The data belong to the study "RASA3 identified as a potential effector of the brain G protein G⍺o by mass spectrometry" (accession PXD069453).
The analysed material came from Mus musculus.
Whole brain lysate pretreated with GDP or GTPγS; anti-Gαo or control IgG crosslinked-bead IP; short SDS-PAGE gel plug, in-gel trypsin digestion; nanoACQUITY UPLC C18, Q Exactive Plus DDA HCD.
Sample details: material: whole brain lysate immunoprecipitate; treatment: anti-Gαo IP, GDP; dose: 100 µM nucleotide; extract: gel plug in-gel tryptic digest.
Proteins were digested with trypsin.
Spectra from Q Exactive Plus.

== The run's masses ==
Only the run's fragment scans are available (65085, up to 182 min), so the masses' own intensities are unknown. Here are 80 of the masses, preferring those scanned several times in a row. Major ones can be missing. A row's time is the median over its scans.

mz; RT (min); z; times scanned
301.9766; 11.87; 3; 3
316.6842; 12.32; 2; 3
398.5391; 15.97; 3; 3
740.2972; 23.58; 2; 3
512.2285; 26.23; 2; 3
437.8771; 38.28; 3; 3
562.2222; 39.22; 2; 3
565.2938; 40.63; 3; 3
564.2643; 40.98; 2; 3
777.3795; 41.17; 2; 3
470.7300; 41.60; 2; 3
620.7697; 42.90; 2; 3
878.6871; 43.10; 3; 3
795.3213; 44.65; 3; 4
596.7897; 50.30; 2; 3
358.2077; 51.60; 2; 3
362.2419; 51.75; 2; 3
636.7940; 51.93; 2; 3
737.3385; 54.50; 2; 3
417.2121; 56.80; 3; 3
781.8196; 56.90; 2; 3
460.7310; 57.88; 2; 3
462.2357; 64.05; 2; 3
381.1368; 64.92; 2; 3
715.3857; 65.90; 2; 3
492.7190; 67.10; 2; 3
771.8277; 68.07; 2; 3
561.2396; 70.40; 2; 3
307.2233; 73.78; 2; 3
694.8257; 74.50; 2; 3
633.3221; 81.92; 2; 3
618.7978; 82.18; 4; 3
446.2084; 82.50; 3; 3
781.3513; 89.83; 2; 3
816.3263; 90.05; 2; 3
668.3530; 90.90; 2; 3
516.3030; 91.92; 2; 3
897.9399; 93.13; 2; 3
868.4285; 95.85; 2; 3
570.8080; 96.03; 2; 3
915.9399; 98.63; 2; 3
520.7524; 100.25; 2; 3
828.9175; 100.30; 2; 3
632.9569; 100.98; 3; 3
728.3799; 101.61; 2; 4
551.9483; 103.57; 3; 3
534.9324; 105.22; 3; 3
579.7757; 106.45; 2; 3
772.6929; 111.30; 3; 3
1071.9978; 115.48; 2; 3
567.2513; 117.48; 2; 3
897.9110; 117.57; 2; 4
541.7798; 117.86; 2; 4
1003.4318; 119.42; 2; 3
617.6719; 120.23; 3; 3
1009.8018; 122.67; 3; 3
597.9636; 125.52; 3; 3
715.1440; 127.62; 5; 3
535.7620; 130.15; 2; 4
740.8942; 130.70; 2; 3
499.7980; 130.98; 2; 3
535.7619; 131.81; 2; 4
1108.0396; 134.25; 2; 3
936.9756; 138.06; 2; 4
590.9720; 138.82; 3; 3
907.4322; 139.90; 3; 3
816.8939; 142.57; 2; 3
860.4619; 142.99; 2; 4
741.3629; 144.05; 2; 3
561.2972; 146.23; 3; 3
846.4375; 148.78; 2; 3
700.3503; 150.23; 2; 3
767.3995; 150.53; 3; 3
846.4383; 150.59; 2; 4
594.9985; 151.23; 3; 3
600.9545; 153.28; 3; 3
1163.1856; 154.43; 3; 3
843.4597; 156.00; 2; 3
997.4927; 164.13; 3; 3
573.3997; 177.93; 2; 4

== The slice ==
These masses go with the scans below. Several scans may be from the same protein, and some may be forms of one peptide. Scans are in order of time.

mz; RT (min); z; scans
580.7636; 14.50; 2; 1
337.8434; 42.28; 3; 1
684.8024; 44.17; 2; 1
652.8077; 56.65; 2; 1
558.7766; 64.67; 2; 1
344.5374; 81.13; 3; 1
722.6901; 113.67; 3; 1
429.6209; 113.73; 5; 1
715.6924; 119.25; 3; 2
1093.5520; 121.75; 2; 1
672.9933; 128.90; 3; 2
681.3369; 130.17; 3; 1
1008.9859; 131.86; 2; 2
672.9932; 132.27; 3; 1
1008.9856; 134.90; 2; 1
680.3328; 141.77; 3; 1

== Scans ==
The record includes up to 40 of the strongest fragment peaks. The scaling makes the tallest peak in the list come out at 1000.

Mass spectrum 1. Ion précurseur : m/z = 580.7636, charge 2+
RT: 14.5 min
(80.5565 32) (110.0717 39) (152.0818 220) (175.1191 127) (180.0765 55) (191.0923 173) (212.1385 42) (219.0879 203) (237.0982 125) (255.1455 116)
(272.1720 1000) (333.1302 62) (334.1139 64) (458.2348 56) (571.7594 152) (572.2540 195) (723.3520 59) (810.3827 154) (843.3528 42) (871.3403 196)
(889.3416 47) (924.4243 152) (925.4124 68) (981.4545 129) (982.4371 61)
Best candidate: (ac)-HGNSHQGEPR - 90%
From: Keratin, type I cytoskeletal 10 (KRT10, P13645, Homo sapiens) (or a close relative), a common contaminant
Fragment matches: 272.17 -> y2 | 152.08 -> a1 | 219.09 -> b2-H2O | 871.34 -> b8-H2O | 572.25 -> precursor-NH3 2+ | 810.38 -> y7 | 924.42 -> y8 | 571.76 -> precursor-H2O 2+ | 981.45 -> y9 | 175.12 -> y1 | 237.10 -> b2 | 255.15 -> y2-NH3 | 334.11 -> b3-NH3 | 333.13 -> b3-H2O | 723.35 -> y6 | 458.23 -> y4 | 180.08 -> b1 | 889.34 -> b8 | 110.07 -> imm. H

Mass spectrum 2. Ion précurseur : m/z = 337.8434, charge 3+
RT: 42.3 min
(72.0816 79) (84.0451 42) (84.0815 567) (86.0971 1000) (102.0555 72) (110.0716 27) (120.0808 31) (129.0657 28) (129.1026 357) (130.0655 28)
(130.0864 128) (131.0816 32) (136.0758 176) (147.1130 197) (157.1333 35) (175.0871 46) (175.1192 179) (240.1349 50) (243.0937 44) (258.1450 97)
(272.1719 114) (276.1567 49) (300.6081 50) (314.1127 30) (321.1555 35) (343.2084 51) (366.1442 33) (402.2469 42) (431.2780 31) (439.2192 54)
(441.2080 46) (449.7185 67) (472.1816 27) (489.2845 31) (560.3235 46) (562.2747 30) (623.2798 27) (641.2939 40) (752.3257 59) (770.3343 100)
Best candidate: IKEW(ox)YEK - 90%
From: Keratin, type I cytoskeletal 10 (KRT10, P13645, Homo sapiens) (or a close relative), a common contaminant
Fragment matches: 86.10 -> imm. L/I | 84.08 -> imm. K-NH3 | 129.10 -> y1-H2O | 147.11 -> y1 | 136.08 -> imm. Y | 130.09 -> y1-NH3 | 770.33 -> y5 | 258.15 -> y2-H2O | 102.06 -> imm. E | 449.72 -> y6 2+ | 752.33 -> y5-H2O | 439.22 -> y3 | 276.16 -> y2 | 441.21 -> y6-NH3 2+ | 84.05 -> imm. E-H2O | 641.29 -> y4 | 321.16 -> y4 2+ | 366.14 -> int(W(ox)Y) | 130.07 -> y2-NH3 2+ | 623.28 -> y4-H2O

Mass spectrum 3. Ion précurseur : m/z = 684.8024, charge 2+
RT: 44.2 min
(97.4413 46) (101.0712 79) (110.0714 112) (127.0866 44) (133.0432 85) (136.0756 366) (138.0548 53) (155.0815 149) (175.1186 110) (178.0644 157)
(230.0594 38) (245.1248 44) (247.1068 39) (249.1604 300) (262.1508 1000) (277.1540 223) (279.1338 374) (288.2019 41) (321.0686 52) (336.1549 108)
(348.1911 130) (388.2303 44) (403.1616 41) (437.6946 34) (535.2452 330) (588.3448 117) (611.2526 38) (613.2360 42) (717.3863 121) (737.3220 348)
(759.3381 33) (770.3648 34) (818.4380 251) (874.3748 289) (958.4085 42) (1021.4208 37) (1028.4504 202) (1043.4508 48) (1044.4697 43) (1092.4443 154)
Best candidate: IYAM(ox)HW(ox)GTDSR - 75%
From: Guanine nucleotide-binding protein G(I)/G(S)/G(T) subunit beta-1 (Gnb1, P62874) (or a close relative), if the peptide is right
Fragment matches: 262.15 -> y2 | 136.08 -> imm. Y | 737.32 -> y6 | 535.25 -> y5 | 249.16 -> a2 | 874.37 -> y7 | 277.15 -> b2 | 1028.45 -> y9-CH4SO | 1092.44 -> y9 | 348.19 -> b3 | 110.07 -> imm. H | 175.12 -> y1 | 1043.45 -> b9-CH4SO | 245.12 -> y2-NH3 | 1021.42 -> y8 | 770.36 -> b6-CH4SO | 437.69 -> y7 2+

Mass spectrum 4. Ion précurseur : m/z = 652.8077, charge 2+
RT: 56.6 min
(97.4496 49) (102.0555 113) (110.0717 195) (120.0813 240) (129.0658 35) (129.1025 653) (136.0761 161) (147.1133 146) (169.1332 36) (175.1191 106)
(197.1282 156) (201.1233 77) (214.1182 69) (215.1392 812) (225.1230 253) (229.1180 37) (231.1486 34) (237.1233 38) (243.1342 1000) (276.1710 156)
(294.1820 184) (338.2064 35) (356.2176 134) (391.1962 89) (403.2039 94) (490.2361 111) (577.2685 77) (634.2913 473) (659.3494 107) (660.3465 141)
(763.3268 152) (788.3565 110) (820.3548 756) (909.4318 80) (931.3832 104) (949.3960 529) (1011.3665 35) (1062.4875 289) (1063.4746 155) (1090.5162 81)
Best candidate: (ac)-SLLEGEGSSGGGGR - 80%
From: Keratin, type I cytoskeletal 10 (KRT10, P13645, Homo sapiens) (or a close relative), a common contaminant, if the peptide is right
Fragment matches: 243.13 -> b2 | 215.14 -> a2 | 820.35 -> y10 | 949.40 -> y11 | 634.29 -> y8 | 1062.49 -> y12 | 225.12 -> b2-H2O | 763.33 -> y9 | 356.22 -> b3 | 102.06 -> a1 | 490.24 -> y6 | 175.12 -> y1 | 931.38 -> y11-H2O | 403.20 -> y5 | 577.27 -> y7 | 338.21 -> b3-H2O

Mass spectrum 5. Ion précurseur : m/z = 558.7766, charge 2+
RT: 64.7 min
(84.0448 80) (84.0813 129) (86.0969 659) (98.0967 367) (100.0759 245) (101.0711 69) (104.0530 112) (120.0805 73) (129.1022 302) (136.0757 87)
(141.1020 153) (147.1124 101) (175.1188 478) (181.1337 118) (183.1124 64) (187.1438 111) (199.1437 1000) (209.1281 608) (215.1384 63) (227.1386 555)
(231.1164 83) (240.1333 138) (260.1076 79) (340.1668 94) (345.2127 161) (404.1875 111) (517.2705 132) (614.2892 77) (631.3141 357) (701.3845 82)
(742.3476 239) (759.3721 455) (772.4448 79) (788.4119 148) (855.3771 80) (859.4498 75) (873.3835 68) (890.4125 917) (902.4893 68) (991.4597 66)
Best candidate: (+26)-VTMQNLNDR - 85%
From: Keratin, type I cytoskeletal 10 (KRT10, P13645, Homo sapiens) (or a close relative), a common contaminant
Fragment matches: 199.14 -> a2 | 890.41 -> y7 | 86.10 -> imm. L/I | 209.13 -> b2-H2O | 227.14 -> b2 | 175.12 -> y1 | 759.37 -> y6 | 98.10 -> a1 | 631.31 -> y5 | 742.35 -> y6-NH3 | 517.27 -> y4 | 104.05 -> imm. M | 404.19 -> y3 | 340.17 -> b3-H2O | 84.04 -> imm. Q-NH3 | 260.11 -> int(MQ) | 614.29 -> y5-NH3 | 101.07 -> imm. Q | 873.38 -> y7-NH3 | 991.46 -> y8

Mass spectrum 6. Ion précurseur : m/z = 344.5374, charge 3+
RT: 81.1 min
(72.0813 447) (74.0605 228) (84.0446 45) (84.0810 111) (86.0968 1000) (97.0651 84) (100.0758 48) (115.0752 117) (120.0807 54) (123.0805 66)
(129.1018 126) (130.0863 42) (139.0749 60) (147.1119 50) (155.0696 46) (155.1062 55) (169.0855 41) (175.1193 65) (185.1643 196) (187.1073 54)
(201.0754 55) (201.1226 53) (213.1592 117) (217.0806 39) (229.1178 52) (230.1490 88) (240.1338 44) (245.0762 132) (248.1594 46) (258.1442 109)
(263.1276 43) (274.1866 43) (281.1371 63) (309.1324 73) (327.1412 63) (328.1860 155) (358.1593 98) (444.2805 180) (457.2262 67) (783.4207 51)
Best candidate: VLDELTLTK - 99%
From: Keratin, type I cytoskeletal 10 (KRT10, P13645, Homo sapiens) (or a close relative), a common contaminant
Fragment matches: 86.10 -> imm. L/I | 72.08 -> imm. V | 74.06 -> y1 2+ | 185.16 -> a2 | 444.28 -> y4-H2O | 328.19 -> b3 | 245.08 -> int(DE) | 129.10 -> y1-H2O | 213.16 -> b2 | 84.08 -> imm. K-NH3 | 358.16 -> int(LDE) | 230.15 -> y2-H2O | 457.23 -> b4 | 201.12 -> int(LD-CO) | 229.12 -> int(LD) | 147.11 -> y1 | 248.16 -> y2 | 84.04 -> imm. E-H2O | 130.09 -> y1-NH3 | 217.08 -> int(DE-CO)

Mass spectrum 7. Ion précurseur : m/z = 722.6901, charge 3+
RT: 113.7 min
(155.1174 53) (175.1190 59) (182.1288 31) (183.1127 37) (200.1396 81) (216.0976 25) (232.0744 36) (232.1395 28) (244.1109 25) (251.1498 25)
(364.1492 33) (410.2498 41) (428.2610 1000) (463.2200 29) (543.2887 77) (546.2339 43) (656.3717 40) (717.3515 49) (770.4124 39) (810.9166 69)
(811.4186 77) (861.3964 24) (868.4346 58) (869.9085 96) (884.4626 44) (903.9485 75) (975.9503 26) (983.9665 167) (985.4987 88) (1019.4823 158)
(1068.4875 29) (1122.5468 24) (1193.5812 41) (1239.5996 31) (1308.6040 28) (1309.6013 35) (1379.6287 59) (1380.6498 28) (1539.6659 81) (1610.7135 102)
Best candidate: unknown

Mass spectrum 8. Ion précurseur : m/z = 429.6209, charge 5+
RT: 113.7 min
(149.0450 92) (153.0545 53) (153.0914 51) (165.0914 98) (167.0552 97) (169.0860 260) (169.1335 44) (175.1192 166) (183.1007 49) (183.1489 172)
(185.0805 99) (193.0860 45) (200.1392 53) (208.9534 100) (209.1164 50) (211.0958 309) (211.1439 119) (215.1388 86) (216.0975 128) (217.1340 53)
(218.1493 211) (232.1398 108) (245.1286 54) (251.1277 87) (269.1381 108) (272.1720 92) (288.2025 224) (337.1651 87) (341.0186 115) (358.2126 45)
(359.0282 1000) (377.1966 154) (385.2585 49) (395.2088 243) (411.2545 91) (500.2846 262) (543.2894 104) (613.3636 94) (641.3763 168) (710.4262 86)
Best candidate: KAC(cam)ADATLSQITNNIDPVGR - 60%
From: Guanine nucleotide-binding protein G(I)/G(S)/G(T) subunit beta-1 (Gnb1, P62874), if the peptide is right
Fragment matches: 175.12 -> y1 | 377.20 -> y7-NH3 2+ | 232.14 -> y2 | 543.29 -> y5 | 200.14 -> b2

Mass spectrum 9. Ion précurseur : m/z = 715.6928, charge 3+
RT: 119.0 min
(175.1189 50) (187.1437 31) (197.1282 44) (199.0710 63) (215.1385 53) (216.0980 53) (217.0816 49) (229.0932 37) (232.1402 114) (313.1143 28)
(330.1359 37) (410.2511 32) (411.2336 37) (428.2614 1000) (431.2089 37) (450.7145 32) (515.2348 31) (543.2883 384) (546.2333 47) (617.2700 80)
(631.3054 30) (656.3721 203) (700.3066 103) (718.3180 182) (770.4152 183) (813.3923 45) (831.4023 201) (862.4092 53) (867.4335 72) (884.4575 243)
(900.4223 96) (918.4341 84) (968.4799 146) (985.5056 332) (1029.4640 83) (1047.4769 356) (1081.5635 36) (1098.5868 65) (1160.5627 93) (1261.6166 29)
Best candidate: KAC(cam)ADATLSQ(deam)ITNNIDPVGR - 99%
From: Guanine nucleotide-binding protein G(I)/G(S)/G(T) subunit beta-1 (Gnb1, P62874)
Fragment matches: 428.26 -> y4 | 543.29 -> y5 | 1047.48 -> b10 | 985.51 -> y9 | 884.46 -> y8 | 656.37 -> y6 | 831.40 -> b8 | 770.42 -> y7 | 718.32 -> b7 | 968.48 -> y9-NH3 | 232.14 -> y2 | 700.31 -> b7-H2O | 900.42 -> b9-H2O | 1160.56 -> b11 | 918.43 -> b9 | 1029.46 -> b10-H2O | 617.27 -> b6 | 867.43 -> y8-NH3 | 1098.59 -> y10 | 199.07 -> int(SQ(deam)-H2O) | 215.14 -> int(TL) | 216.10 -> int(TN) | 175.12 -> y1 | 217.08 -> int(SQ(deam)) | 546.23 -> b5 | 813.39 -> b8-H2O | 197.13 -> int(PV) | 229.09 -> int(NN) | 431.21 -> b4 | 411.23 -> y4-NH3 | 1081.56 -> y10-NH3 | 410.25 -> y4-H2O | 450.71 -> b9-H2O 2+ | 187.14 -> int(TL-CO) | 515.23 -> b10-H2O 2+ | 631.31 -> b12 2+ | 1261.62 -> b12

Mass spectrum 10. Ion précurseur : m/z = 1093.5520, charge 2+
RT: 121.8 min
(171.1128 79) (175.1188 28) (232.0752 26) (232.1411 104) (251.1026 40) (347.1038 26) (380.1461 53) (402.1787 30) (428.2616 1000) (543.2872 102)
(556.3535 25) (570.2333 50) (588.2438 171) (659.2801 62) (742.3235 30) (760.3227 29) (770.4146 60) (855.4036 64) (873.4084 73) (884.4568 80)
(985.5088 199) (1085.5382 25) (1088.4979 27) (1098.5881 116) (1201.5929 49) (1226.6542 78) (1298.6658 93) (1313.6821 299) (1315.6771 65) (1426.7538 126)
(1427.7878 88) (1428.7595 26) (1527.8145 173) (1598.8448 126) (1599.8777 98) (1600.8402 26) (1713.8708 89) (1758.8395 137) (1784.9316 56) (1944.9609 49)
Relative to scan 9, this peptide measures about 41.03 Da heavier. The peaks in common include that scan's y1, y2, y4, y5, y7, y8, y9 and y10. Shifted by that mass: that scan's b10 to 1088.50, b11 to 1201.59.
Best candidate: (ac)-KAC(cam)ADATLSQITNNIDPVGR - 90%
From: Guanine nucleotide-binding protein G(I)/G(S)/G(T) subunit beta-1 (Gnb1, P62874)
Fragment matches: 428.26 -> y4 | 1313.68 -> y12 | 985.51 -> y9 | 1527.81 -> y14 | 588.24 -> b5 | 1758.84 -> b16 | 1426.75 -> y13 | 1598.84 -> y15 | 1098.59 -> y10 | 232.14 -> y2 | 543.29 -> y5 | 1713.87 -> y16 | 884.46 -> y8 | 171.11 -> b1 | 1226.65 -> y11 | 873.41 -> b8 | 855.40 -> b8-H2O | 659.28 -> b6 | 770.41 -> y7 | 1784.93 -> y17 | 570.23 -> b5-H2O | 1201.59 -> b11 | 1944.96 -> y18 | 742.32 -> b7-H2O | 402.18 -> b3 | 760.32 -> b7 | 175.12 -> y1 | 1088.50 -> b10 | 232.08 -> int(AC(cam)) | 347.10 -> int(C(cam)AD)

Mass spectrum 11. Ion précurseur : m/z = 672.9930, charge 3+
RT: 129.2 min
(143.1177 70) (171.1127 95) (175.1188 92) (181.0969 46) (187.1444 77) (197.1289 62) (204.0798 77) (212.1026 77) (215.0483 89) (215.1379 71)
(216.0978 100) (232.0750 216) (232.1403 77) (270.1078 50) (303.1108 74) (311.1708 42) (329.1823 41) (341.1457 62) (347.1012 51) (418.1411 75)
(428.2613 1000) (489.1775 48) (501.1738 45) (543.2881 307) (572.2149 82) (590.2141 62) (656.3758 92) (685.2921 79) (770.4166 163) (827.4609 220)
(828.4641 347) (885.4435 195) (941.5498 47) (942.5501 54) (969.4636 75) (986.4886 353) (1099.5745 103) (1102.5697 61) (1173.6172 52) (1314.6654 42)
Against scan 9, this peptide measures about 128.10 Da lighter. Recurring here: that scan's y1, y2, y4, y5, y6 and y7. Moved by the same mass: scan 9's b4 to 303.11 (b3 here), b5 to 418.14 (b4 here), b6 to 489.18 (b5 here).
Best candidate: AC(cam)ADATLSQITN(deam)NIDPVGR - 95%
From: Guanine nucleotide-binding protein G(I)/G(S)/G(T) subunit beta-1 (Gnb1, P62874)
Fragment matches: 428.26 -> y4 | 986.49 -> y9 | 543.29 -> y5 | 232.08 -> b2 | 885.44 -> y8 | 770.42 -> y7 | 1099.57 -> y10 | 216.10 -> int(SQ) | 656.38 -> y6 | 175.12 -> y1 | 572.21 -> b6-H2O | 685.29 -> b7-H2O | 187.14 -> int(TL-CO) | 204.08 -> a2 | 232.14 -> y2 | 969.46 -> y9-NH3 | 418.14 -> b4 | 303.11 -> b3 | 215.14 -> int(TL) | 197.13 -> int(PV) | 347.10 -> int(C(cam)AD) | 489.18 -> b5 | 311.17 -> int(LSQ-H2O) | 1314.67 -> y12 | 329.18 -> int(LSQ)

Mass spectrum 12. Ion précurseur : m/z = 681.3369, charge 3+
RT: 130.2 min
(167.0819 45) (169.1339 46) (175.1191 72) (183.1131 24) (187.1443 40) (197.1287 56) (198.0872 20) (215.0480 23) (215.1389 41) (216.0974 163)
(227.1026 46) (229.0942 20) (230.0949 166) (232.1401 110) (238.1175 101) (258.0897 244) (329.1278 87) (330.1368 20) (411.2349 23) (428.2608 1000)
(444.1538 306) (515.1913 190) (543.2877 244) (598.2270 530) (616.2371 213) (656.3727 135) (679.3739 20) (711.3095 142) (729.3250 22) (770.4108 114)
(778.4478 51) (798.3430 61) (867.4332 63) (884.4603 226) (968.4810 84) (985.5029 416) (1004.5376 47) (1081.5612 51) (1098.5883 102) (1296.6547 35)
Against scan 11, this peptide measures about 25.03 Da heavier. Recurring here: that scan's y1, y2, y4, y5, y6 and y7.
Best candidate: (+26)-AC(cam)ADATLSQITNNIDPVGR - 90%
From: Guanine nucleotide-binding protein G(I)/G(S)/G(T) subunit beta-1 (Gnb1, P62874)
Fragment matches: 428.26 -> y4 | 598.23 -> b6-H2O | 985.50 -> y9 | 444.15 -> b4 | 258.09 -> b2 | 543.29 -> y5 | 884.46 -> y8 | 616.24 -> b6 | 515.19 -> b5 | 230.09 -> a2 | 216.10 -> int(SQ) | 711.31 -> b7-H2O | 656.37 -> y6 | 770.41 -> y7 | 232.14 -> y2 | 1098.59 -> y10 | 329.13 -> b3 | 968.48 -> y9-NH3 | 175.12 -> y1 | 867.43 -> y8-NH3 | 798.34 -> b8-H2O | 197.13 -> int(PV) | 1081.56 -> y10-NH3 | 169.13 -> int(PV-CO) | 215.14 -> int(TL) | 187.14 -> int(TL-CO) | 1296.65 -> y12-NH3 | 411.23 -> y4-NH3 | 729.33 -> b7 | 229.09 -> int(NN) | 198.09 -> int(SQ-H2O)

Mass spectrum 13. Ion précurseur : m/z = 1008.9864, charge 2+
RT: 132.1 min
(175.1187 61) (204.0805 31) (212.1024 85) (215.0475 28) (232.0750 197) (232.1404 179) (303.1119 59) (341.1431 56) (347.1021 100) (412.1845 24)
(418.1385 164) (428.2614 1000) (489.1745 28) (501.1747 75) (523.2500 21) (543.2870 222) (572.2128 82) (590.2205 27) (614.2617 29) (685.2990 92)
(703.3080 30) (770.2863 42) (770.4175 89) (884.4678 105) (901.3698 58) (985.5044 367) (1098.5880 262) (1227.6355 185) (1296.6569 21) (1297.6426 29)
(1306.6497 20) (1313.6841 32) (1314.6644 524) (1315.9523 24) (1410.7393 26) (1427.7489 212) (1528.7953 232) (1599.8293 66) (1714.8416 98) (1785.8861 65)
Same neutral mass as scan 11, in a different charge state, but 3 min later. A modification may sit on another residue here, which would move the fragments between the two sites. Recurring here: scan 11's b4, b5, y1, y2, y4, y5, y7 and y12.
Best candidate: AC(cam)ADATLSQ(deam)ITNNIDPVGR - 99%
From: Guanine nucleotide-binding protein G(I)/G(S)/G(T) subunit beta-1 (Gnb1, P62874)
Fragment matches: 428.26 -> y4 | 1314.66 -> y12 | 985.50 -> y9 | 1098.59 -> y10 | 1528.80 -> y14 | 543.29 -> y5 | 1427.75 -> y13 | 232.08 -> b2 | 1227.64 -> y11 | 232.14 -> y2 | 418.14 -> b4 | 347.10 -> int(C(cam)AD) | 685.30 -> b7-H2O | 770.42 -> y7 | 572.21 -> b6-H2O | 1599.83 -> y15 | 1785.89 -> y17 | 175.12 -> y1 | 303.11 -> b3 | 901.37 -> b9-H2O | 204.08 -> a2 | 703.31 -> b7 | 1297.64 -> y12-NH3 | 489.17 -> b5 | 590.22 -> b6 | 1296.66 -> y12-H2O

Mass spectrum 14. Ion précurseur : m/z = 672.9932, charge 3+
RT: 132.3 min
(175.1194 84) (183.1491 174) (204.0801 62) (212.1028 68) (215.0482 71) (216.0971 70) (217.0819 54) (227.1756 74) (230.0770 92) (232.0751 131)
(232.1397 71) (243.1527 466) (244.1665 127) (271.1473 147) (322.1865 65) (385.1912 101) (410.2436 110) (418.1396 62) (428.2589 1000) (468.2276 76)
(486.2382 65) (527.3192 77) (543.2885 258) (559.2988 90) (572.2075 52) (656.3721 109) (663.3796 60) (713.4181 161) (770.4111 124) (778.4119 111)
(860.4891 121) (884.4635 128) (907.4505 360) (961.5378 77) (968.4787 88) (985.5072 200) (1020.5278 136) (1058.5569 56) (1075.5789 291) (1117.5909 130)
The same neutral mass as scan 13, in a different charge state and at about the same time. Shared peaks include scan 13's b2, b4, y1, y2, y4, y5, y7 and y9.
Best candidate: AC(cam)ADATLSQ(deam)ITNNIDPVGR - 85%; else AC(cam)ADATLSQITNNIDPVGR at M+1 - 5%
From: Guanine nucleotide-binding protein G(I)/G(S)/G(T) subunit beta-1 (Gnb1, P62874)
Fragment matches, assuming the first: 428.26 -> y4 | 543.29 -> y5 | 985.51 -> y9 | 232.08 -> b2 | 884.46 -> y8 | 770.41 -> y7 | 656.37 -> y6 | 968.48 -> y9-NH3 | 175.12 -> y1 | 232.14 -> y2 | 216.10 -> int(TN) | 204.08 -> a2 | 418.14 -> b4 | 217.08 -> int(SQ(deam)) | 572.21 -> b6-H2O

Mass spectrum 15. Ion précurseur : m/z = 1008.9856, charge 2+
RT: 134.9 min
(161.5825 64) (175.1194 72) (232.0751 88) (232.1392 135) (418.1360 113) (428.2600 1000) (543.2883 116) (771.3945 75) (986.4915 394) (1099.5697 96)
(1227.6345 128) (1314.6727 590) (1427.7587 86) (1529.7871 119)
The same neutral mass as scan 11, at another charge, but 6 min later. A modification may sit on another residue here, which would move the fragments between the two sites. Recurring here: that scan's b4, y1, y2, y4, y5, y9, y10 and y12.
Best candidate: AC(cam)ADATLSQITNN(deam)IDPVGR - 75%; else AC(cam)ADATLSQITN(deam)NIDPVGR - 20%
From: Guanine nucleotide-binding protein G(I)/G(S)/G(T) subunit beta-1 (Gnb1, P62874)
Fragment matches, assuming the first: 428.26 -> y4 | 1314.67 -> y12 | 986.49 -> y9 | 232.14 -> y2 | 1227.63 -> y11 | 543.29 -> y5 | 418.14 -> b4 | 1099.57 -> y10 | 232.08 -> b2 | 1427.76 -> y13 | 771.39 -> y7 | 175.12 -> y1

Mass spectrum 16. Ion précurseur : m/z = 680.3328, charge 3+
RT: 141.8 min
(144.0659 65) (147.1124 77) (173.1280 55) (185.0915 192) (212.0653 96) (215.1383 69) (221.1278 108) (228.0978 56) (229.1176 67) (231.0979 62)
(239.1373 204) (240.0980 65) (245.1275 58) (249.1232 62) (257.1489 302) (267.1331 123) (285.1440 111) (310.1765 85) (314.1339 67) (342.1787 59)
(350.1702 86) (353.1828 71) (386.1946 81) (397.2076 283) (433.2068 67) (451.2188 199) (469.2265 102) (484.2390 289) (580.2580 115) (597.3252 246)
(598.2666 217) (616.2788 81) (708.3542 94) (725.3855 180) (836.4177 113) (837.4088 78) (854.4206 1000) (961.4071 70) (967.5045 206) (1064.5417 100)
Best candidate: (ac)-ELTTEIDNNIEQISSYK - 85%
From: Keratin, type I cytoskeletal 10 (KRT10, P13645, Homo sapiens) (or a close relative), a common contaminant
Fragment matches: 854.42 -> y7 | 257.15 -> a2 | 484.24 -> y4 | 397.21 -> y3 | 597.33 -> y5 | 598.27 -> b5-H2O | 967.50 -> y8 | 451.22 -> int(ISSY) | 725.39 -> y6 | 267.13 -> b2-H2O | 836.42 -> y7-H2O | 285.14 -> b2 | 469.23 -> b4-H2O | 1064.54 -> y9-NH3 | 708.35 -> y6-NH3 | 310.18 -> y2 | 386.19 -> b3 | 616.28 -> b5 | 837.41 -> y7-NH3 | 147.11 -> y1 | 215.14 -> int(LT) | 229.12 -> int(ID) | 144.07 -> a1 | 231.10 -> int(TE) | 342.18 -> int(NNI)

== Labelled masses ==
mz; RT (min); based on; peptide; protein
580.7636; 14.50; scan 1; (ac)-HGNSHQGEPR; KRT10 of Homo sapiens (or a close relative), a contaminant
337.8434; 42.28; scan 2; IKEW(ox)YEK; KRT10 of Homo sapiens (or a close relative), a contaminant
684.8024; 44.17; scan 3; IYAM(ox)HW(ox)GTDSR (uncertain); Gnb1 (or a close relative), if the peptide is right
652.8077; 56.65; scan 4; (ac)-SLLEGEGSSGGGGR (uncertain); KRT10 of Homo sapiens (or a close relative), a contaminant, if the peptide is right
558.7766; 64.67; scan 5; (+26)-VTMQNLNDR; KRT10 of Homo sapiens (or a close relative), a contaminant
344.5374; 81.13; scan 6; VLDELTLTK; KRT10 of Homo sapiens (or a close relative), a contaminant
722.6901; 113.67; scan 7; unknown; -
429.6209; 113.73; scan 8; KAC(cam)ADATLSQITNNIDPVGR (uncertain); Gnb1, if the peptide is right
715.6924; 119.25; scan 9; KAC(cam)ADATLSQ(deam)ITNNIDPVGR; Gnb1
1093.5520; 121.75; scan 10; (ac)-KAC(cam)ADATLSQITNNIDPVGR; Gnb1
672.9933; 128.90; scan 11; AC(cam)ADATLSQITN(deam)NIDPVGR; Gnb1
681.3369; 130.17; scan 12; (+26)-AC(cam)ADATLSQITNNIDPVGR; Gnb1
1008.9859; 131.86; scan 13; AC(cam)ADATLSQ(deam)ITNNIDPVGR; Gnb1
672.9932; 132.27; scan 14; AC(cam)ADATLSQ(deam)ITNNIDPVGR; Gnb1
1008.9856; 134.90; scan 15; AC(cam)ADATLSQITNN(deam)IDPVGR (site uncertain); Gnb1
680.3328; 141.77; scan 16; (ac)-ELTTEIDNNIEQISSYK; KRT10 of Homo sapiens (or a close relative), a contaminant

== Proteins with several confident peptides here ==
- Scans 1, 2, 5, 6 and 16: 5 peptides of Keratin, type I cytoskeletal 10 (KRT10, P13645, Homo sapiens), a common contaminant. These scans cover residues 148-156, 178-194, 258-266 and 346-362 of its 584 residues. 1 of the peptides could also come from a close relative. Scan 4 may belong here too.
- Scans 9, 10, 11, 12, 13, 14 and 15: 2 peptides of Guanine nucleotide-binding protein G(I)/G(S)/G(T) subunit beta-1 (Gnb1, P62874). These scans cover residues 23-42 of its 340 residues. Scans 3 and 8 may belong here too.